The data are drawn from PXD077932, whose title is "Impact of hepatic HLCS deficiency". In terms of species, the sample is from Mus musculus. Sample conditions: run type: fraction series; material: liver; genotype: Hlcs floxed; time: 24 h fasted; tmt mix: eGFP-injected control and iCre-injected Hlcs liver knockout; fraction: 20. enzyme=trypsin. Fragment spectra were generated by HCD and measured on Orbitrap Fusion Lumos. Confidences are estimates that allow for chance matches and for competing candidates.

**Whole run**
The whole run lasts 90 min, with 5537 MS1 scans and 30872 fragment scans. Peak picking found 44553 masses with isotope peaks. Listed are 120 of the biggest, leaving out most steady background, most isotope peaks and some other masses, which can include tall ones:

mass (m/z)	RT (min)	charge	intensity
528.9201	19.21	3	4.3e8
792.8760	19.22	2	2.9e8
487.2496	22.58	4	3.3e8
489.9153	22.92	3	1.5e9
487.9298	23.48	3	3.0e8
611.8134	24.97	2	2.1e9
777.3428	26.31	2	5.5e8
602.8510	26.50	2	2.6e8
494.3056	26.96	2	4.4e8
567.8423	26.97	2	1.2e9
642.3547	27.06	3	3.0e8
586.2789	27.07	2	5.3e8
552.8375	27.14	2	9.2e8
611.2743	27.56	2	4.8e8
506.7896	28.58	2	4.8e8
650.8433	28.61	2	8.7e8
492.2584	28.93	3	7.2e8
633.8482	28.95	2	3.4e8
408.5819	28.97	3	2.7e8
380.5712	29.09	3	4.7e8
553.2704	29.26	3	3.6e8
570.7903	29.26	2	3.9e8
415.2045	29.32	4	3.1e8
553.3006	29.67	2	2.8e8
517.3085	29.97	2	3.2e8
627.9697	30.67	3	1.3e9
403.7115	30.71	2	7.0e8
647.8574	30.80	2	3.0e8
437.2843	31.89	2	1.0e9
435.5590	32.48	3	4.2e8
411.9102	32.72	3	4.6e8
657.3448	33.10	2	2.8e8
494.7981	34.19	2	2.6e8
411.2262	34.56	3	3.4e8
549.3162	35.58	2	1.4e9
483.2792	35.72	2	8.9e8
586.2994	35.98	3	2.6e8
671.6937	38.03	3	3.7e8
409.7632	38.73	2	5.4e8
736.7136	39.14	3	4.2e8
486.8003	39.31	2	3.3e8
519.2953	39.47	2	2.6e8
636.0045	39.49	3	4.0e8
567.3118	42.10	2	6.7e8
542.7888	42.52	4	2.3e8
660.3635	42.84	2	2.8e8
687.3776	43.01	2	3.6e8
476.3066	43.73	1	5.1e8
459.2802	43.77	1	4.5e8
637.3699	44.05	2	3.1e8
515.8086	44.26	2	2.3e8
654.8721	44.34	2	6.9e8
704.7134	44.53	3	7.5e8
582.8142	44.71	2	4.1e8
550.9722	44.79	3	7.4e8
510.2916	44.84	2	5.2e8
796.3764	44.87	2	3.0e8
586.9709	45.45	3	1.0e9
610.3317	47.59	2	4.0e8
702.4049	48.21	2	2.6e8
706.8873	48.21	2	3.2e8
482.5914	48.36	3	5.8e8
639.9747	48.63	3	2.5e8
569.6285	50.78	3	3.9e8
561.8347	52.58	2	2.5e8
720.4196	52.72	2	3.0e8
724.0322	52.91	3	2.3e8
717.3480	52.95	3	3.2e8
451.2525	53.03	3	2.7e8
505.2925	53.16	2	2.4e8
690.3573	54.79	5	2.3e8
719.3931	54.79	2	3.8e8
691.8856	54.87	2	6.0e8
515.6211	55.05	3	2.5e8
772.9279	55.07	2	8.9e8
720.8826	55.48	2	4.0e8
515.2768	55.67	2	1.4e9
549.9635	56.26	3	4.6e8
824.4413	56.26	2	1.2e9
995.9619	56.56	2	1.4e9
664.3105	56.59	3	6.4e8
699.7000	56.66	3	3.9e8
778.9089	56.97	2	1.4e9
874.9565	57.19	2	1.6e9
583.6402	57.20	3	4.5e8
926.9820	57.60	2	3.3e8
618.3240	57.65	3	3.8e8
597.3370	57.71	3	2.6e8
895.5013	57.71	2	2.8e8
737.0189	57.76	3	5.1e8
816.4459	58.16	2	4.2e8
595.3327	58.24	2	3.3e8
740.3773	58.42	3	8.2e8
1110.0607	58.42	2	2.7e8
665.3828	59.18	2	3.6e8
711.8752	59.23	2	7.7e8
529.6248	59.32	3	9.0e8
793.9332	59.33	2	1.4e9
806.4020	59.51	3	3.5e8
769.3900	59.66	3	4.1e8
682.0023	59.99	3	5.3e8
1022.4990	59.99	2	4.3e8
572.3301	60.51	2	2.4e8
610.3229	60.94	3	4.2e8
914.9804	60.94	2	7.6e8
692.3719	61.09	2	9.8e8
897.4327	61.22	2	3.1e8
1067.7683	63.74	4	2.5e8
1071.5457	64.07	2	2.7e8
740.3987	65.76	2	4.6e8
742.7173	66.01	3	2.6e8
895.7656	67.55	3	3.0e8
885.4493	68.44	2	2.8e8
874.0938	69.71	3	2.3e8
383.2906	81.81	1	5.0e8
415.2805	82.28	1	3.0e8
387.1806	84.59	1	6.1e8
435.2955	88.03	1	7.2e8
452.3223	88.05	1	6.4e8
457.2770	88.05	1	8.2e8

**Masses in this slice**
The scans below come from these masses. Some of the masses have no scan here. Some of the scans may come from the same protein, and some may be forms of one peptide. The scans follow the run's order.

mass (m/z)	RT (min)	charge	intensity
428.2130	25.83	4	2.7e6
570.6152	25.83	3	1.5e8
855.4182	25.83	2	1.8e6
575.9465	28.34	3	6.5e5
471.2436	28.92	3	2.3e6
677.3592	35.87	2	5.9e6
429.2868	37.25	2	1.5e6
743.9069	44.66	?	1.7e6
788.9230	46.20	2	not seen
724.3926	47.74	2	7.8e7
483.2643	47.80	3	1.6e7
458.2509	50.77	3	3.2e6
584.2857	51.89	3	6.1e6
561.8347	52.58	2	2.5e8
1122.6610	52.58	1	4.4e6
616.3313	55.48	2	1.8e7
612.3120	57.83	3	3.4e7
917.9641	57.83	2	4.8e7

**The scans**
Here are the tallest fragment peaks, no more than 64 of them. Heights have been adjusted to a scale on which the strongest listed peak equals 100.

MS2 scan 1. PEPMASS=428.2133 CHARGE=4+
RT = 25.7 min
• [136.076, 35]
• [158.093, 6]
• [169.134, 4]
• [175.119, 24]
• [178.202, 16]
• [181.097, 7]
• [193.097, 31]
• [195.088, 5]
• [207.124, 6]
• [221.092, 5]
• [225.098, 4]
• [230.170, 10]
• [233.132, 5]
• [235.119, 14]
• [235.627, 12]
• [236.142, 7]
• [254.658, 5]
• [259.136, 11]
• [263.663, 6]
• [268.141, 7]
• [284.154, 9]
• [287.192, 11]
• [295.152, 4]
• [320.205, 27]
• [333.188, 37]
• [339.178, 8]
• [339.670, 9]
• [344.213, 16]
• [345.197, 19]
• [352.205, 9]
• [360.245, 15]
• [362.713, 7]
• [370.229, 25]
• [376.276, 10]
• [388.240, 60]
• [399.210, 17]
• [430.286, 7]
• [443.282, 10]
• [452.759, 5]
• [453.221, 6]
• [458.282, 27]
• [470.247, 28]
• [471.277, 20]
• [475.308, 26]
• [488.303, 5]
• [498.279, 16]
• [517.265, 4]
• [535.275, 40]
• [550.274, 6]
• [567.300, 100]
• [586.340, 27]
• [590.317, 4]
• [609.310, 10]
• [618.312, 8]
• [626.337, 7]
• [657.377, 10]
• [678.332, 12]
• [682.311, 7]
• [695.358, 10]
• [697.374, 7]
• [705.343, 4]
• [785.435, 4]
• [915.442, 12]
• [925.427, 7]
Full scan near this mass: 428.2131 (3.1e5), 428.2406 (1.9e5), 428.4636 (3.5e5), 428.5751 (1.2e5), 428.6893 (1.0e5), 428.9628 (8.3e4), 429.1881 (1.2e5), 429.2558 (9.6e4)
Peak labels: y1+ +R 175.119, y3+ +GT 333.188, y4+ +H 470.247, y4++ 235.627, y5+ +P 567.300, y5++ 284.154, y6+ +Q 695.358, y8+ +GY 915.442, b1+ +[TMT6plex]-G 287.192, b2+ +T 388.240, b3+ +M[Oxidation] 535.275, b4+ +M[Oxidation] 682.311, y1-NH3+ 158.093, y4-NH3+ 453.221, y5-NH3+ 550.274, y6-NH3+ 678.332, y6-H2O++ 339.178, y6-NH3++ 339.670, b2-H2O+ 370.229, b3-CH4SO+ 471.277, b3-H2O+ 517.265, b4-CH4SO+ 618.312, a2+ 360.245, internal-GY-CO 193.097, internal-HG 195.088, internal-PH-CO 207.124, internal-GY 221.092, internal-PH 235.119, imm. Y 136.076, intact tag 230.170
Potential peptides:
1) [TMT6plex]-GTM[Oxidation]M[Oxidation]IGYQPHGTR [near certain]
Source protein: Cysteine sulfinic acid decarboxylase (Csad, Q9DBE0)

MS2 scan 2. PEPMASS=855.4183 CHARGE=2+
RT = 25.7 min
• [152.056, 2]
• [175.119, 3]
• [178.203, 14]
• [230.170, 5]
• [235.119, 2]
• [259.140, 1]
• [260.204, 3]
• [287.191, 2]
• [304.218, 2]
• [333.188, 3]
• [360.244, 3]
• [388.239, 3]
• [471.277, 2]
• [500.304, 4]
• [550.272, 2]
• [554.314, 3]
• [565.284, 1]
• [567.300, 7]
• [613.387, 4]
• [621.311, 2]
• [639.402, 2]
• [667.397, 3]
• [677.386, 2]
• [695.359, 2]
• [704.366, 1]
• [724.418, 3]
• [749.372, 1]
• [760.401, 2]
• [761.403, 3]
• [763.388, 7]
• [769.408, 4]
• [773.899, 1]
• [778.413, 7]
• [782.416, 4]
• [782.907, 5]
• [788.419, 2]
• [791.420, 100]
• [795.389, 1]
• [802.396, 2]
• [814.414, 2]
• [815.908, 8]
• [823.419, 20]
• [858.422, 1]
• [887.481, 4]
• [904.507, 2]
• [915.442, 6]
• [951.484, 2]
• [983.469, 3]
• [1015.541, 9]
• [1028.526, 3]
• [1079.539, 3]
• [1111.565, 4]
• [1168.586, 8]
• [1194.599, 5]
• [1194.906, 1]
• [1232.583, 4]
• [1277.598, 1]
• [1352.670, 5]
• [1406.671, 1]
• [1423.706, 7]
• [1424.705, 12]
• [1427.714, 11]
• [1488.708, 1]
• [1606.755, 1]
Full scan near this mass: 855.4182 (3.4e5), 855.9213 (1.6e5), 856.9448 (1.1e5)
The same neutral mass as scan 1, at another charge and at about the same time. Shared peaks include scan 1's b1+, b2+, y1+, y3+, y5+, y6+ and y8+.
Peak labels: y1+ +R 175.119, y3+ +GT 333.188, y5+ +PH 567.300, y6+ +Q 695.359, y7+ +Y 858.422, y8+ +G 915.442, y9+ +I 1028.526, b1+ +[TMT6plex]-G 287.191, b2+ +T 388.239, b5+ +M[Oxidation]M[Oxidation]I 795.389, y2-NH3+ 259.140, y5-NH3+ 550.272, y10-CH4SO+ 1111.565, b3-CH4SO+ 471.277, b6-CH4SO+ 788.419, b7-CH4SO+ 951.484, b8-CH4SO+ 1079.539, a2+ 360.244, precursor-CH4SO++ 823.419, intact tag 230.170
Potential peptides:
1) [TMT6plex]-GTM[Oxidation]M[Oxidation]IGYQPHGTR [very likely]
Source protein: Cysteine sulfinic acid decarboxylase (Csad, Q9DBE0)

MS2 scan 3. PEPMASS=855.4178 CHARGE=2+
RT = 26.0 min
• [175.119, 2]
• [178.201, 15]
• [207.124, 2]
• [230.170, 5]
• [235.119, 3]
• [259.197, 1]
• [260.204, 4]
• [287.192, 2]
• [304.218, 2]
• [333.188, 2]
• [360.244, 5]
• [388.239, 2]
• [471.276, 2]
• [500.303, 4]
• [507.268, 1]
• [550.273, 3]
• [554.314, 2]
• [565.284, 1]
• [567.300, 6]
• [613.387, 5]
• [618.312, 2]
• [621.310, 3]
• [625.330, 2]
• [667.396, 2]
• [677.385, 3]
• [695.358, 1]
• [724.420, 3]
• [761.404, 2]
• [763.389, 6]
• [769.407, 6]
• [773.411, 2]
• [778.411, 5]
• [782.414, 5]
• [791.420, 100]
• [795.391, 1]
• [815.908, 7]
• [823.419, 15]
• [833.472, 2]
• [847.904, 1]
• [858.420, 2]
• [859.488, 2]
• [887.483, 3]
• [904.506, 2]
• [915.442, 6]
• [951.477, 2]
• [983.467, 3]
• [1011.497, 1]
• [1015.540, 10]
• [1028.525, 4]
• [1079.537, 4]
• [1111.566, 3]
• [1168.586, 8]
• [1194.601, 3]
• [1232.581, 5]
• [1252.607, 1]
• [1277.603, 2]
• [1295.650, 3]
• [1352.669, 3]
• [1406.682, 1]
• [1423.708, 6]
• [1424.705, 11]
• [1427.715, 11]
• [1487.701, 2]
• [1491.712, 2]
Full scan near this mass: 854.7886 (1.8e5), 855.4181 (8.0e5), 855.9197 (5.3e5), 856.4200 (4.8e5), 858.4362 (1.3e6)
Same precursor as scan 2 and at about the same time. The peaks in common include scan 2's b5+, y1+, y3+, y5+, y6+, y7+, y8+ and y9+.
Peak labels: y1+ +R 175.119, y3+ +GT 333.188, y5+ +PH 567.300, y6+ +Q 695.358, y7+ +Y 858.420, y8+ +G 915.442, y9+ +I 1028.525, b1+ +[TMT6plex]-G 287.192, b2+ +T 388.239, b5+ +M[Oxidation]M[Oxidation]I 795.391, y5-NH3+ 550.273, y9-NH3+ 1011.497, y10-CH4SO+ 1111.566, b3-CH4SO+ 471.276, b4-CH4SO+ 618.312, b7-CH4SO+ 951.477, b8-CH4SO+ 1079.537, a1+ 259.197, a2+ 360.244, precursor-CH4SO++ 823.419, intact tag 230.170
Potential peptides:
1) [TMT6plex]-GTM[Oxidation]M[Oxidation]IGYQPHGTR [very likely]
Source protein: Cysteine sulfinic acid decarboxylase (Csad, Q9DBE0)

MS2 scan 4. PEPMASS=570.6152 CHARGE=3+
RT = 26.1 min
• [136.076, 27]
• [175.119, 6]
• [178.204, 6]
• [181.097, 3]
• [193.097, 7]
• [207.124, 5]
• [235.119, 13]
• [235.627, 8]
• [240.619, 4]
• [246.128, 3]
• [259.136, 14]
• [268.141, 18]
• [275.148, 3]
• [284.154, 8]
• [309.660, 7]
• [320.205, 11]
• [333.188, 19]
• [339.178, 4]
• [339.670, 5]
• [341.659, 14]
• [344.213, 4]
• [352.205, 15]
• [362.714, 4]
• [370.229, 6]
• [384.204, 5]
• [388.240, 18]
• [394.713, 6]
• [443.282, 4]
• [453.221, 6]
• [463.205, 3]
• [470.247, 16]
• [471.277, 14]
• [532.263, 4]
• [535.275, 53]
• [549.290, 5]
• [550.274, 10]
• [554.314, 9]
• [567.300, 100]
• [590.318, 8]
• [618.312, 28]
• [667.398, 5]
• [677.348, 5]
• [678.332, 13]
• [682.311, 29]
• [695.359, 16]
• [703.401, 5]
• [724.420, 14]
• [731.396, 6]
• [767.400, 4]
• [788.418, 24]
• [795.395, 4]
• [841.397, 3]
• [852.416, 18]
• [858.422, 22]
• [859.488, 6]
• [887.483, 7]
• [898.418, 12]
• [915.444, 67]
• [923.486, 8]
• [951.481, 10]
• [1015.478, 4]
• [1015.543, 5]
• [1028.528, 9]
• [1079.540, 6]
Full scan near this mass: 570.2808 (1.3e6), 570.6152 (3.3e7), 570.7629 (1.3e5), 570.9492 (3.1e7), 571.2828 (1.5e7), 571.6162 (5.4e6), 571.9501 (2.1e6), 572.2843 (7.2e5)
The same neutral mass as scan 1, at another charge and at about the same time. Recurring here: that scan's y1+, y3+, y4+, y4++, y5+, y5++, y6+ and y8+.
Peak labels: y1+ +R 175.119, y3+ +GT 333.188, y4+ +H 470.247, y4++ 235.627, y5+ +P 567.300, y5++ 284.154, y6+ +Q 695.359, y7+ +Y 858.422, y8+ +G 915.444, y9+ +I 1028.528, b2+ +[TMT6plex]-GT 388.240, b3+ +M[Oxidation] 535.275, b4+ +M[Oxidation] 682.311, b5+ +I 795.395, b6+ +G 852.416, b7+ +Y 1015.478, y4-NH3+ 453.221, y5-H2O+ 549.290, y5-NH3+ 550.274, y5-H2O++ 275.148, y6-H2O+ 677.348, y6-NH3+ 678.332, y6-H2O++ 339.178, y6-NH3++ 339.670, y7-NH3+ 841.397, y8-NH3+ 898.418, b2-H2O+ 370.229, b3-CH4SO+ 471.277, b4-CH4SO+ 618.312, b5-CH4SO+ 731.396, b6-CH4SO+ 788.418, b7-CH4SO+ 951.481, b8-CH4SO+ 1079.540, a5+ 767.400, internal-PH-CO 207.124, internal-PH 235.119, imm. Y 136.076
Potential peptides:
1) [TMT6plex]-GTM[Oxidation]M[Oxidation]IGYQPHGTR [near certain]
Source protein: Cysteine sulfinic acid decarboxylase (Csad, Q9DBE0)

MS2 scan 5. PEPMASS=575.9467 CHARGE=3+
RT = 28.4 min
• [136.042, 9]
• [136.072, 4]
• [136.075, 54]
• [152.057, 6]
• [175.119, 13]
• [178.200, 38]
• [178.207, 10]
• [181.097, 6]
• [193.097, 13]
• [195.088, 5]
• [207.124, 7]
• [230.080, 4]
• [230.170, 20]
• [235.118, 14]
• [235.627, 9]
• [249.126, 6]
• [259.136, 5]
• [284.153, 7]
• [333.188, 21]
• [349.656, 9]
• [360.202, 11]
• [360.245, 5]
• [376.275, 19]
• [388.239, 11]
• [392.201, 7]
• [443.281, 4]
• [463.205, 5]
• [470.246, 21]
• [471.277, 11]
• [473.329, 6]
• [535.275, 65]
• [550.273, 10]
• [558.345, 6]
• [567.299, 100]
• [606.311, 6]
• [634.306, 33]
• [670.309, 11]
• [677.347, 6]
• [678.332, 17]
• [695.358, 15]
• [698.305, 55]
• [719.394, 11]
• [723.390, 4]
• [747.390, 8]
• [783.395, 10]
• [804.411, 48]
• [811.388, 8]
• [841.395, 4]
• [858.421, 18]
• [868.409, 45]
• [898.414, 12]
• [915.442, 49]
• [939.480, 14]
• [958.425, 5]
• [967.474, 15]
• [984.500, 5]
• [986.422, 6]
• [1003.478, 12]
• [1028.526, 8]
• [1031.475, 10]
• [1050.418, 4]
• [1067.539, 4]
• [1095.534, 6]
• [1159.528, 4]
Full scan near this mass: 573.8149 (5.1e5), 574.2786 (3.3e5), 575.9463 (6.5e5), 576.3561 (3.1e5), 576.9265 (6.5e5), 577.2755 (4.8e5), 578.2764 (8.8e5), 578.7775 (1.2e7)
Relative to scan 1, this peptide measures about 15.99 Da heavier. Recurring here: that scan's y1+, y3+, y4+, y4++, y5+, y5++, y6+ and y8+. Moved by the same mass: scan 1's b4+ to 698.305.
Peak labels: y1+ +R 175.119, y3+ +GT 333.188, y4+ +H 470.246, y4++ 235.627, y5+ +P 567.299, y5++ 284.153, y6+ +Q 695.358, y7+ +Y 858.421, y8+ +G 915.442, y9+ +I 1028.526, b2+ +[TMT6plex]-GT 388.239, b3+ +M[Oxidation] 535.275, b4+ +M[Dioxidation] 698.305, b5+ +I 811.388, b6+ +G 868.409, b7+ +Y 1031.475, b8+ +Q 1159.528, y5-NH3+ 550.273, y6-H2O+ 677.347, y6-NH3+ 678.332, y7-NH3+ 841.395, y8-NH3+ 898.414, b3-CH4SO+ 471.277, b4-CH4SO+ 634.306, b5-CH4SO+ 747.390, b6-CH4SO+ 804.411, b7-CH4SO+ 967.474, b8-CH4SO+ 1095.534, a2+ 360.245, a4+ 670.309, a5+ 783.395, a7+ 1003.478, internal-HG 195.088, internal-PH-CO 207.124, internal-PH 235.118, imm. Y 136.075, intact tag 230.170
Potential peptides:
1) [TMT6plex]-GTM[Oxidation]M[Dioxidation]IGYQPHGTR [very likely]
Source protein: Cysteine sulfinic acid decarboxylase (Csad, Q9DBE0)

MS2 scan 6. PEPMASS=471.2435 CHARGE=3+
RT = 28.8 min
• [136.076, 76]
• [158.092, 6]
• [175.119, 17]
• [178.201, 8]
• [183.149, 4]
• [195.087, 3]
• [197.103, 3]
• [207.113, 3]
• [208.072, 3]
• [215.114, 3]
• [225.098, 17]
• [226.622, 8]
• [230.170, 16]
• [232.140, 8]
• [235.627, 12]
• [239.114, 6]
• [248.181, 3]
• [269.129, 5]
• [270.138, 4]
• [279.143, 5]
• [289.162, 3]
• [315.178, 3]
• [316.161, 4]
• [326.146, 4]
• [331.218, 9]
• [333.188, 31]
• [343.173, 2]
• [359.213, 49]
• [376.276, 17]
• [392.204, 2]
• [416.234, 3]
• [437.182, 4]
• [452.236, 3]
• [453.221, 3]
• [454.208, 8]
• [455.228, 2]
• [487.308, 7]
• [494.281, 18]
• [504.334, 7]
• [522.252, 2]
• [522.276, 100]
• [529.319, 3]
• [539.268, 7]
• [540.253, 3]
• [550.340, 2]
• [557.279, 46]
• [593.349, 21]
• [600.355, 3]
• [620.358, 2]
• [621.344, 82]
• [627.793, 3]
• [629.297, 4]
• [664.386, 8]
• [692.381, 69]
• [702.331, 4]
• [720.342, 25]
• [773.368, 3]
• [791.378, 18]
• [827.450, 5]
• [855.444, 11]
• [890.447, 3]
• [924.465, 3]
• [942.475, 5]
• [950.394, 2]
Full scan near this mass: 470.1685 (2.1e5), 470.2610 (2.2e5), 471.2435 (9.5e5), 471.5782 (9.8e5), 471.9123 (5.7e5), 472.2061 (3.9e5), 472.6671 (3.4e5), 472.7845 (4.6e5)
Peak labels: y1+ +R 175.119, y2+ +G 232.140, y3+ +T 333.188, y4++ +H 235.627, y5+ +S 557.279, y5++ 279.143, y6+ +Y 720.342, y7+ +A 791.378, y8+ +V 890.447, b1+ +[TMT6plex]-E 359.213, b2+ +Y 522.276, b3+ +V 621.344, b4+ +A 692.381, b5+ +Y 855.444, b6+ +S 942.475, y1-NH3+ 158.092, y2-NH3+ 215.114, y3-H2O+ 315.178, y3-NH3+ 316.161, y4-H2O+ 452.236, y4-NH3+ 453.221, y4-H2O++ 226.622, y5-H2O+ 539.268, y5-NH3+ 540.253, y5-H2O++ 270.138, y6-H2O+ 702.331, y7-H2O+ 773.368, b6-H2O+ 924.465, a1+ 331.218, a2+ 494.281, a3+ 593.349, a4+ 664.386, a5+ 827.450, internal-SH-CO 197.103, internal-SH 225.098, internal-HT 239.114, internal-SHT 326.146, imm. Y 136.076, intact tag 230.170
Potential peptides:
1) [TMT6plex]-EYVAYSHTGR [near certain]
Source protein: Endoplasmic reticulum-Golgi intermediate compartment protein 1 (Ergic1, Q9DC16)

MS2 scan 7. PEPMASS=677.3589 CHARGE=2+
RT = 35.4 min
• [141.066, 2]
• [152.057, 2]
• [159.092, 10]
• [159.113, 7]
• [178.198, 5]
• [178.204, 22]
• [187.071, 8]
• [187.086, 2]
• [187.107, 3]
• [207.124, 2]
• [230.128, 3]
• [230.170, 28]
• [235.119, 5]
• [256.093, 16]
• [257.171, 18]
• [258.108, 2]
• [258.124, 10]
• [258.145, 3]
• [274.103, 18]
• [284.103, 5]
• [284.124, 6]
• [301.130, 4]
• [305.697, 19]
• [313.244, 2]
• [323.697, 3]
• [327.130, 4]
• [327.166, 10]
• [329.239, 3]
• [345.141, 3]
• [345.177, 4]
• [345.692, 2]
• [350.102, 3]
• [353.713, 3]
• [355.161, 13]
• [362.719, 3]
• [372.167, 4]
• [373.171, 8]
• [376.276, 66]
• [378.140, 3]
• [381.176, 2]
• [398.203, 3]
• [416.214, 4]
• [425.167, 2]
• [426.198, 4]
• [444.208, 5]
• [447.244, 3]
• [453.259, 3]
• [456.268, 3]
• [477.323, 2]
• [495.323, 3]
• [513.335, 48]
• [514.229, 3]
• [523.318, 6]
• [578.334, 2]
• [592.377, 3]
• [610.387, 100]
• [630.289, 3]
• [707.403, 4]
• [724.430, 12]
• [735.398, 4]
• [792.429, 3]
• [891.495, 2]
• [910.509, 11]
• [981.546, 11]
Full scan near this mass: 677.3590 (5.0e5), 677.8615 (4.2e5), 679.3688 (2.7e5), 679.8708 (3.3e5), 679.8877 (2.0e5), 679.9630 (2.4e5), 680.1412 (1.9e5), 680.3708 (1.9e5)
Peak labels: y1+ +K[TMT6plex] 376.276, y2+ +H 513.335, y3+ +P 610.387, y4+ +N 724.430, y5+ +W 910.509, y6+ +A 981.546, b2+ +AD 187.071, b3+ +S 274.103, b4+ +V 373.171, b5+ +A 444.208, b6+ +W 630.289, y2-H2O+ 495.323, y3-H2O+ 592.377, y4-NH3+ 707.403, y5-NH3++ 447.244, b3-H2O+ 256.093, b4-H2O+ 355.161, b5-H2O+ 426.198, a4+ 345.177, a5+ 416.214, internal-SV-CO 159.113, internal-SV 187.107, internal-PH-CO 207.124, internal-AW-CO 230.128, internal-PH 235.119, internal-AW 258.124, internal-SVA 258.145, internal-WN 301.130, internal-AWN 372.167, imm. W 159.092, intact tag 230.170
Potential peptides:
1) ADSVAWNPHK[TMT6plex] [near certain]
Source protein: Cysteine sulfinic acid decarboxylase (Csad, Q9DBE0) (or a close relative)

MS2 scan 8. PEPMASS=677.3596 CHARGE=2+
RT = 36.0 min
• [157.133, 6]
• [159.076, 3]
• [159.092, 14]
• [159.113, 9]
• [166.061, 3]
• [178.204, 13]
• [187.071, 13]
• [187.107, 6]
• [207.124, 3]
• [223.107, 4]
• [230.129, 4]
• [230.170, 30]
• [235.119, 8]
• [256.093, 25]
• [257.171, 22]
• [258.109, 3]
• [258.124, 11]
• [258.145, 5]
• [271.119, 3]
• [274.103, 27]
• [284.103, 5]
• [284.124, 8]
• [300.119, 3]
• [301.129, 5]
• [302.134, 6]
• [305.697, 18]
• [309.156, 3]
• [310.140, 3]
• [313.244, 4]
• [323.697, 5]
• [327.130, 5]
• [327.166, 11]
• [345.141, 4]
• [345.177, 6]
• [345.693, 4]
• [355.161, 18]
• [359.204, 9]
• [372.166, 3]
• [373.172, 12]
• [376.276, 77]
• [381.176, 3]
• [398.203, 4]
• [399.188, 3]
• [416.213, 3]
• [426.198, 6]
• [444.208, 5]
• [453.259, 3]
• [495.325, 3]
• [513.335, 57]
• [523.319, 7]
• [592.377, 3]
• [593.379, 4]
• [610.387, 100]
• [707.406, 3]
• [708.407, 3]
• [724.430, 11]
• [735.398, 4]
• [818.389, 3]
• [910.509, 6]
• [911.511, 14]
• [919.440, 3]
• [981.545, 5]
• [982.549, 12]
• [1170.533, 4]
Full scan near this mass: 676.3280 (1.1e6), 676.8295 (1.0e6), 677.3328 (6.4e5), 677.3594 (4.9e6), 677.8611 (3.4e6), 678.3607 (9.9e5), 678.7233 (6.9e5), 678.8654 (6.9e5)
Same precursor as scan 7. Shared peaks include scan 7's b4+, b5+, y1+, y2+, y3+, y4+, y5+ and y6+.
Peak labels: y1+ +K[TMT6plex] 376.276, y2+ +H 513.335, y3+ +P 610.387, y4+ +N 724.430, y5+ +W 910.509, y6+ +A 981.545, b2+ +AD 187.071, b3+ +S 274.103, b4+ +V 373.172, b5+ +A 444.208, y2-H2O+ 495.325, y3-H2O+ 592.377, y4-NH3+ 707.406, b3-H2O+ 256.093, b4-H2O+ 355.161, b5-H2O+ 426.198, a2+ 159.076, a4+ 345.177, a5+ 416.213, internal-SV-CO 159.113, internal-SV 187.107, internal-PH-CO 207.124, internal-AW-CO 230.129, internal-PH 235.119, internal-AW 258.124, internal-SVA 258.145, internal-DSV-H2O 284.124, internal-WN 301.129, internal-DSV 302.134, internal-AWN 372.166, imm. W 159.092, intact tag 230.170
Potential peptides:
1) ADSVAWNPHK[TMT6plex] [near certain]
Source protein: Cysteine sulfinic acid decarboxylase (Csad, Q9DBE0) (or a close relative)

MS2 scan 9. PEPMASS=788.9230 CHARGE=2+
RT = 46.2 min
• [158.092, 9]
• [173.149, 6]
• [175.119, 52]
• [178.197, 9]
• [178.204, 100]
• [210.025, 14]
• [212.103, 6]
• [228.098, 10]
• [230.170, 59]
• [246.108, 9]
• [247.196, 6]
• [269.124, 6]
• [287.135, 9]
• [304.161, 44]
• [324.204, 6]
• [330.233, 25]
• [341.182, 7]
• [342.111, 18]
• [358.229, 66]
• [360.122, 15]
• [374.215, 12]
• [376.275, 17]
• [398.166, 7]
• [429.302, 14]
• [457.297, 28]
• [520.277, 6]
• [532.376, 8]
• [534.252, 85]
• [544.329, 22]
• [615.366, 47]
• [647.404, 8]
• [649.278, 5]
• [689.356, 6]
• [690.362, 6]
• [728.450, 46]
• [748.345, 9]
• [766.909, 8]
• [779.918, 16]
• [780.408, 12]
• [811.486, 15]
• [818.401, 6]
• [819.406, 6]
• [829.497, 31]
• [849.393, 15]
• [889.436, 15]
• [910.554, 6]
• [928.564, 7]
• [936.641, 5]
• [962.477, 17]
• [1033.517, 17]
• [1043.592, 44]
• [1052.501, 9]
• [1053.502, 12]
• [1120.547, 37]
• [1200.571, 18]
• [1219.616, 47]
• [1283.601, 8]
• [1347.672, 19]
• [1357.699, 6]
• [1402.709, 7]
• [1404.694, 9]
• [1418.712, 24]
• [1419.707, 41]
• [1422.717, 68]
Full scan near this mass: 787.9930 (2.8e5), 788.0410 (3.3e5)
Peak labels: y1+ +R 175.119, y2+ +E 304.161, y4+ +TE 534.252, y5+ +D 649.278, y6+ +V 748.345, y7+ +T 849.393, y8+ +L 962.477, y9+ +A 1033.517, y10+ +S 1120.547, y11+ +V 1219.616, b1+ +[TMT6plex]-Q 358.229, b2+ +V 457.297, b3+ +S 544.329, b4+ +A 615.366, b5+ +L 728.450, b6+ +T 829.497, b7+ +V 928.564, b8+ +D 1043.592, y1-NH3+ 158.092, y2-NH3+ 287.135, b6-H2O+ 811.486, b7-H2O+ 910.554, a1+ 330.233, a2+ 429.302, precursor-H2O++ 779.918, precursor-NH3++ 780.408, intact tag 230.170
Potential peptides:
1) [TMT6plex]-QVSALTVDTEER [near certain]
Source protein: Eukaryotic translation initiation factor 4 gamma 3 (Eif4g3, Q80XI3)

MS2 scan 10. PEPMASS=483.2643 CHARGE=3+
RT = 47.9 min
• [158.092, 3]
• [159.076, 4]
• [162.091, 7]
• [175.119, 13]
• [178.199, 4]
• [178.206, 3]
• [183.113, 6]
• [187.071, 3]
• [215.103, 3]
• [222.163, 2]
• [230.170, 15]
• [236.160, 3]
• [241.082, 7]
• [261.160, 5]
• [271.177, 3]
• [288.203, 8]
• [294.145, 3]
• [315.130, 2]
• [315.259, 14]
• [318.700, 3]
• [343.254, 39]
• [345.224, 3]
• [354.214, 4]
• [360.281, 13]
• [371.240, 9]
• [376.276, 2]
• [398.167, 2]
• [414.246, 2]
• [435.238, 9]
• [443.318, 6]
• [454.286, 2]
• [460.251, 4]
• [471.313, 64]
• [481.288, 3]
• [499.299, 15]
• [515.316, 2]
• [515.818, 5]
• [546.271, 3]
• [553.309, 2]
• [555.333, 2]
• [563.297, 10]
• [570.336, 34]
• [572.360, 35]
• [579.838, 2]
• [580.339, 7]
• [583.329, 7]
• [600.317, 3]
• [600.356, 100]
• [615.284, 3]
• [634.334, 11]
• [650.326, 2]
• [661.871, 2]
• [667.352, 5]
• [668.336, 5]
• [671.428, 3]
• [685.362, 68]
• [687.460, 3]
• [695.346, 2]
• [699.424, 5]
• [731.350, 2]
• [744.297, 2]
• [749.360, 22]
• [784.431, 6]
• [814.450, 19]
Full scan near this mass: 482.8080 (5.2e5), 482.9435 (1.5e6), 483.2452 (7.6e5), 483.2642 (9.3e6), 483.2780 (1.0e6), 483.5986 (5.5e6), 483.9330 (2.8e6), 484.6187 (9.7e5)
Peak labels: y1+ +R 175.119, y2+ +L 288.203, y3+ +M[Oxidation] 435.238, y4+ +Q 563.297, y5+ +A 634.334, y6+ +D 749.360, b1+ +[TMT6plex]-I 343.254, b2+ +Q 471.313, b3+ +E 600.356, b4+ +V 699.424, b5+ +D 814.450, y1-NH3+ 158.092, y2-NH3+ 271.177, y3-CH4SO+ 371.240, y4-CH4SO+ 499.299, y4-NH3+ 546.271, y5-CH4SO+ 570.336, y6-CH4SO+ 685.362, y6-H2O+ 731.350, y7-CH4SO+ 784.431, b2-NH3+ 454.286, b3-NH3+ 583.329, a1+ 315.259, a2+ 443.318, a3+ 572.360, a4+ 671.428, internal-DA-CO 159.076, internal-DA 187.071, internal-VD 215.103, internal-DAQ 315.130, intact tag 230.170
Potential peptides:
1) [TMT6plex]-IQEVDAQM[Oxidation]LR [near certain]
Source protein: Cytochrome b-c1 complex subunit 1, mitochondrial (Uqcrc1, Q9CZ13)

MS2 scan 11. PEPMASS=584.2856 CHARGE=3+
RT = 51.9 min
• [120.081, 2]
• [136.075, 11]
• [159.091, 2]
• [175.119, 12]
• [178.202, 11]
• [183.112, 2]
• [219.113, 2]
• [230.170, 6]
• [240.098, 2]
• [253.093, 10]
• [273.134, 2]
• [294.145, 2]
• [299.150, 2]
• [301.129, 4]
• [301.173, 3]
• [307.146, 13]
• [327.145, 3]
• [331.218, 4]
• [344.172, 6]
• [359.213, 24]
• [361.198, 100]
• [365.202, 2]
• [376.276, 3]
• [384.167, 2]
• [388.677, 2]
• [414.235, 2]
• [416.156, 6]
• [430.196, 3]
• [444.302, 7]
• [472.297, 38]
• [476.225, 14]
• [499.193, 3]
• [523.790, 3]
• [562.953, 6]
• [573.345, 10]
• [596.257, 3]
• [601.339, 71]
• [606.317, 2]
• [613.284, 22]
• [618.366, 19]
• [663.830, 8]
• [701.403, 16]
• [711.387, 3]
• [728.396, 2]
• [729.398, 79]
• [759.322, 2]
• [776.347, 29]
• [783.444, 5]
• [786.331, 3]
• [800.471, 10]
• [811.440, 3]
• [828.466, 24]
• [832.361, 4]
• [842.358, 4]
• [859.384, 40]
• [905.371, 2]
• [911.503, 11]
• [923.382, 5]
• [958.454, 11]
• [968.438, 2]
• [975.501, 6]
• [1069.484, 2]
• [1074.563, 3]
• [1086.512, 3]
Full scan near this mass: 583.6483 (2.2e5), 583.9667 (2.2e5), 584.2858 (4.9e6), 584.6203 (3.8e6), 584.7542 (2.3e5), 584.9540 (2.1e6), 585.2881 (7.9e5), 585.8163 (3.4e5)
Peak labels: y1+ +R 175.119, y2+ +W 361.198, y3+ +D 476.225, y4+ +H 613.284, y4++ 307.146, y5+ +Y 776.347, y5++ 388.677, y6+ +M[Oxidation] 923.382, b1+ +[TMT6plex]-E 359.213, b2+ +I 472.297, b3+ +E 601.339, b4+ +Q 729.398, b5+ +V 828.466, b6+ +M[Oxidation] 975.501, y2-NH3+ 344.172, y4-NH3+ 596.257, y5-NH3+ 759.322, y6-CH4SO+ 859.384, y6-H2O+ 905.371, y7-CH4SO+ 958.454, y8-CH4SO+ 1086.512, b4-H2O+ 711.387, b5-NH3+ 811.440, b6-CH4SO+ 911.503, b7-CH4SO+ 1074.563, a1+ 331.218, a2+ 444.302, a3+ 573.345, a4+ 701.403, a5+ 800.471, precursor-CH4SO+++ 562.953, internal-HD 253.093, internal-YH-CO 273.134, internal-YH 301.129, internal-YHD 416.156, imm. Y 136.075, imm. W 159.091, intact tag 230.170
Potential peptides:
1) [TMT6plex]-EIEQVM[Oxidation]YHDWR [near certain]
Source protein: Small ribosomal subunit protein mS34 (Mrps34, Q9JIK9)

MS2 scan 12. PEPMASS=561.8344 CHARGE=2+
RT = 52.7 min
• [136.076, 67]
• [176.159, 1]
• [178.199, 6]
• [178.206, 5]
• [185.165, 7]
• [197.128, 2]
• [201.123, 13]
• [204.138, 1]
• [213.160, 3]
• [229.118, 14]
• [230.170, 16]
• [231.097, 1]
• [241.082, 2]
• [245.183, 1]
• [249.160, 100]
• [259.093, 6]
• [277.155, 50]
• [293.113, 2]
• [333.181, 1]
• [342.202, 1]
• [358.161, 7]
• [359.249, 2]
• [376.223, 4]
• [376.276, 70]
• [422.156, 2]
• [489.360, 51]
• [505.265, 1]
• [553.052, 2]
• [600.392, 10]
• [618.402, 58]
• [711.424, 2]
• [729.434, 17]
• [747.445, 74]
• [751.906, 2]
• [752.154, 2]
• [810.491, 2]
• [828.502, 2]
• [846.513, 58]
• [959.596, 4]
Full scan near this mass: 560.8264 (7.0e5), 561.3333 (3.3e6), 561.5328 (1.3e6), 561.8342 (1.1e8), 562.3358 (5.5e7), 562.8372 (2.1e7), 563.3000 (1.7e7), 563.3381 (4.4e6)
Peak labels: y1+ +K[TMT6plex] 376.276, y2+ +I 489.360, y3+ +E 618.402, y4+ +E 747.445, y5+ +V 846.513, y6+ +L 959.596, b2+ +YL 277.155, b3+ +V 376.223, b4+ +E 505.265, y1-NH3+ 359.249, y3-H2O+ 600.392, y4-H2O+ 729.434, y5-H2O+ 828.502, a2+ 249.160, internal-LV-CO 185.165, internal-VE-CO 201.123, internal-LV 213.160, internal-VE 229.118, internal-EE-CO 231.097, internal-EE-H2O 241.082, internal-EE 259.093, internal-LVE 342.202, internal-VEE 358.161, imm. Y 136.076, intact tag 230.170
Potential peptides:
1) YLVEEIK[TMT6plex] [near certain]
Source protein: Cysteine sulfinic acid decarboxylase (Csad, Q9DBE0)

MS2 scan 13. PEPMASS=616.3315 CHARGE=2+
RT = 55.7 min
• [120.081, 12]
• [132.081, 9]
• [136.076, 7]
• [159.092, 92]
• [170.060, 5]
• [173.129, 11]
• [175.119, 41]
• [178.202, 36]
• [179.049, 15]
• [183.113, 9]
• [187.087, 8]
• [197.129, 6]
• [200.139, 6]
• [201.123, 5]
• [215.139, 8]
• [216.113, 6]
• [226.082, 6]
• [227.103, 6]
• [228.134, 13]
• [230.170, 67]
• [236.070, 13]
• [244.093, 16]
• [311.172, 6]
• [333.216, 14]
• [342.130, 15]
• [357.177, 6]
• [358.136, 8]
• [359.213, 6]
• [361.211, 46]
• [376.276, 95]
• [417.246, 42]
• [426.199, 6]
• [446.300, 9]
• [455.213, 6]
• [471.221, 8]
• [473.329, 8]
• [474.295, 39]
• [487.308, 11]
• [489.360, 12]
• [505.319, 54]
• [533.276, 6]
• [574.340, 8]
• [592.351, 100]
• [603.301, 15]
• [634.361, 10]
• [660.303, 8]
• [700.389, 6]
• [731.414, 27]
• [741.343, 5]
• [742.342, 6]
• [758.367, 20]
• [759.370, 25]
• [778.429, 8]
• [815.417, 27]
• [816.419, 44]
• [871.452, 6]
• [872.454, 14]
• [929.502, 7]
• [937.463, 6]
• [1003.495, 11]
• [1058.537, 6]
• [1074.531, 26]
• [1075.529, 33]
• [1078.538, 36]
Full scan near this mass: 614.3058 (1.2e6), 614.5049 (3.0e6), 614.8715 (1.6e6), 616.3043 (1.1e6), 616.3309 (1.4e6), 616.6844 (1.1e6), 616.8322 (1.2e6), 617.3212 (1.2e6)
Peak labels: y1+ +R 175.119, y3+ +LE 417.246, y6+ +PED 758.367, y7+ +I 871.452, b1+ +[TMT6plex]-M 361.211, b2+ +I 474.295, b4+ +PE 700.389, b5+ +D 815.417, y6-NH3+ 741.343, a1+ 333.216, a2+ 446.300, internal-PED 342.130, internal-IPED 455.213, intact tag 230.170
Potential peptides:
1) [TMT6plex]-MIPEDLER [near certain]
Source protein: Cysteine sulfinic acid decarboxylase (Csad, Q9DBE0)

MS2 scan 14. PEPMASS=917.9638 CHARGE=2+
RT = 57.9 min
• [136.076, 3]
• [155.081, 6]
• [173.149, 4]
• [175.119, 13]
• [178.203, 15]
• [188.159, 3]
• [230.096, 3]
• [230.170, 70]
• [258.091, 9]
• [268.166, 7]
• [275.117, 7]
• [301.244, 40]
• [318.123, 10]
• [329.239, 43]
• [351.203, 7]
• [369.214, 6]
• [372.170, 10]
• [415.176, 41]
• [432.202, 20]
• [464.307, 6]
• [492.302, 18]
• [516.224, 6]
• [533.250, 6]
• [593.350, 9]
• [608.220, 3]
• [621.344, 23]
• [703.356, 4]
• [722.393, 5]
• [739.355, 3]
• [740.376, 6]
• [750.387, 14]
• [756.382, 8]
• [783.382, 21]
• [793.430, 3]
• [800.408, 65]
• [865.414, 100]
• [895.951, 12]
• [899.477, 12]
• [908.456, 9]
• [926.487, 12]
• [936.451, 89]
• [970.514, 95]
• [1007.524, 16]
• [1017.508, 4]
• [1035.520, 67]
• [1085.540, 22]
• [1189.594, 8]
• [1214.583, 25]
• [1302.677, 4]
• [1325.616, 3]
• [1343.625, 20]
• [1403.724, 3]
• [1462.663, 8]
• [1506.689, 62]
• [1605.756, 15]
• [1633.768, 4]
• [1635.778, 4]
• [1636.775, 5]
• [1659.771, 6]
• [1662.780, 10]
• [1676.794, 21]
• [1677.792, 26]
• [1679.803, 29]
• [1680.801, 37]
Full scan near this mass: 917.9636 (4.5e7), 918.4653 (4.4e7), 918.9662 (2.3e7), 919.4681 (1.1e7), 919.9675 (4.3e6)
Peak labels: y1+ +R 175.119, y3+ +PC[Carbamidomethyl] 432.202, y4+ +T 533.250, y6+ +GL 703.356, y7+ +P 800.408, y8+ +V 899.477, y9+ +A 970.514, y10+ +D 1085.540, y11+ +E 1214.583, y12+ +E 1343.625, y13+ +Y 1506.689, b1+ +[TMT6plex]-V 329.239, b2+ +Y 492.302, b3+ +E 621.344, b4+ +E 750.387, b5+ +D 865.414, b6+ +A 936.451, b7+ +V 1035.520, b9+ +PG 1189.594, b10+ +L 1302.677, b11+ +T 1403.724, y2-NH3+ 318.123, y3-NH3+ 415.176, y4-NH3+ 516.224, y7-NH3+ 783.382, y12-H2O+ 1325.616, b7-H2O+ 1017.508, a1+ 301.244, a2+ 464.307, a3+ 593.350, a4+ 722.393, a6+ 908.456, a7+ 1007.524, internal-PG 155.081, internal-PC[Carbamidomethyl]-CO 230.096, internal-PC[Carbamidomethyl] 258.091, internal-AVP 268.166, internal-PGLT 369.214, imm. Y 136.076, intact tag 230.170
Potential peptides:
1) [TMT6plex]-VYEEDAVPGLTPC[Carbamidomethyl]R [near certain]
Source protein: Cytochrome b-c1 complex subunit 1, mitochondrial (Uqcrc1, Q9CZ13)

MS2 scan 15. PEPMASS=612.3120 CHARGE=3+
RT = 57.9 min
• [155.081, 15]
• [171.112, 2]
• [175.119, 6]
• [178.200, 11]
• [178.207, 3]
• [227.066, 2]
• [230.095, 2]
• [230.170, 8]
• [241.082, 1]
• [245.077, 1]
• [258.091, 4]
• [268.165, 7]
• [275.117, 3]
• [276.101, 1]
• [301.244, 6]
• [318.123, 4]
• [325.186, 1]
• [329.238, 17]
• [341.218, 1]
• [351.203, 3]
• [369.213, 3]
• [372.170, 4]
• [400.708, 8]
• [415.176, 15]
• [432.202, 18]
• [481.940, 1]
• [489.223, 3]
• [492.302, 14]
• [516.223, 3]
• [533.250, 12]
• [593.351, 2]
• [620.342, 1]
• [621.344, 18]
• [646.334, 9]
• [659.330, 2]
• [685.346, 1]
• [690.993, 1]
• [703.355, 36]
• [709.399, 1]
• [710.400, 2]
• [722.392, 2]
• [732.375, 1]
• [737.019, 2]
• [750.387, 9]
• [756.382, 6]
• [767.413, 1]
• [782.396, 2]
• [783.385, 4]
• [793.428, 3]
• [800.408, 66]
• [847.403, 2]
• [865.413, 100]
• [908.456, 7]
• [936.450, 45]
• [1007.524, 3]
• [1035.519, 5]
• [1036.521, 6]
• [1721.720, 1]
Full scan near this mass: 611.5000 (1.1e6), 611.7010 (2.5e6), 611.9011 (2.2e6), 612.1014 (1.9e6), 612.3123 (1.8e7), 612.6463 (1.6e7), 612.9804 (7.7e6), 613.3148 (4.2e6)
The same neutral mass as scan 14, in a different charge state and at about the same time. Shared peaks include that scan's b5+, b6+, b7+, y1+, y3+, y4+, y6+ and y7+.
Peak labels: y1+ +R 175.119, y3+ +PC[Carbamidomethyl] 432.202, y4+ +T 533.250, y5+ +L 646.334, y6+ +G 703.355, y7+ +P 800.408, y7++ 400.708, b1+ +[TMT6plex]-V 329.238, b2+ +Y 492.302, b3+ +E 621.344, b4+ +E 750.387, b5+ +D 865.413, b6+ +A 936.450, b7+ +V 1035.519, y2-NH3+ 318.123, y3-NH3+ 415.176, y4-NH3+ 516.223, y6-H2O+ 685.346, y7-H2O+ 782.396, y7-NH3+ 783.385, b4-H2O+ 732.375, b5-H2O+ 847.403, a1+ 301.244, a3+ 593.351, a4+ 722.392, a6+ 908.456, a7+ 1007.524, internal-PG 155.081, internal-AV 171.112, internal-ED-H2O 227.066, internal-PC[Carbamidomethyl]-CO 230.095, internal-ED 245.077, internal-PC[Carbamidomethyl] 258.091, internal-AVP 268.165, internal-AVPG 325.186, internal-PGLT 369.213, intact tag 230.170, b7+ isotope 1036.521
Potential peptides:
1) [TMT6plex]-VYEEDAVPGLTPC[Carbamidomethyl]R [near certain]
Source protein: Cytochrome b-c1 complex subunit 1, mitochondrial (Uqcrc1, Q9CZ13)

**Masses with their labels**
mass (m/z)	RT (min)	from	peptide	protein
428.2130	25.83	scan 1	[TMT6plex]-GTM[Oxidation]M[Oxidation]IGYQPHGTR	Csad
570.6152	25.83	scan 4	[TMT6plex]-GTM[Oxidation]M[Oxidation]IGYQPHGTR	Csad
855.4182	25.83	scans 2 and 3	[TMT6plex]-GTM[Oxidation]M[Oxidation]IGYQPHGTR	Csad
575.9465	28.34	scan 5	[TMT6plex]-GTM[Oxidation]M[Dioxidation]IGYQPHGTR	Csad
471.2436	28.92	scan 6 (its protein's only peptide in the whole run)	[TMT6plex]-EYVAYSHTGR	Ergic1 (rests on one peptide)
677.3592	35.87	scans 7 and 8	ADSVAWNPHK[TMT6plex]	Csad (or a close relative)
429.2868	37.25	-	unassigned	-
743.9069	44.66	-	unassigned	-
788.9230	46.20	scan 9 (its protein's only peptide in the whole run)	[TMT6plex]-QVSALTVDTEER	Eif4g3 (rests on one peptide)
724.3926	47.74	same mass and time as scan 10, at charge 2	[TMT6plex]-IQEVDAQM[Oxidation]LR	Uqcrc1
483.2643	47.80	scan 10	[TMT6plex]-IQEVDAQM[Oxidation]LR	Uqcrc1
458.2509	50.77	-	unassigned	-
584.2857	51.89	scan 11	[TMT6plex]-EIEQVM[Oxidation]YHDWR	Mrps34
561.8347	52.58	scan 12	YLVEEIK[TMT6plex]	Csad
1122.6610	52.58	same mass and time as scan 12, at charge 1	YLVEEIK[TMT6plex]	Csad
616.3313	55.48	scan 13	[TMT6plex]-MIPEDLER	Csad
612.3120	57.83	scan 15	[TMT6plex]-VYEEDAVPGLTPC[Carbamidomethyl]R	Uqcrc1
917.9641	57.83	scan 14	[TMT6plex]-VYEEDAVPGLTPC[Carbamidomethyl]R	Uqcrc1

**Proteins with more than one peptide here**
- Scans 1, 2, 3, 4, 5, 7, 8, 12 and 13: 4 peptides of Cysteine sulfinic acid decarboxylase (Csad, Q9DBE0). These scans cover residues 219-226, 296-305, 390-396 and 449-461 of its 493 residues. 1 of the peptides could also come from a close relative.
- Scans 10, 14 and 15: 2 peptides of Cytochrome b-c1 complex subunit 1, mitochondrial (Uqcrc1, Q9CZ13). These scans cover residues 256-269 and 433-442 of its 480 residues.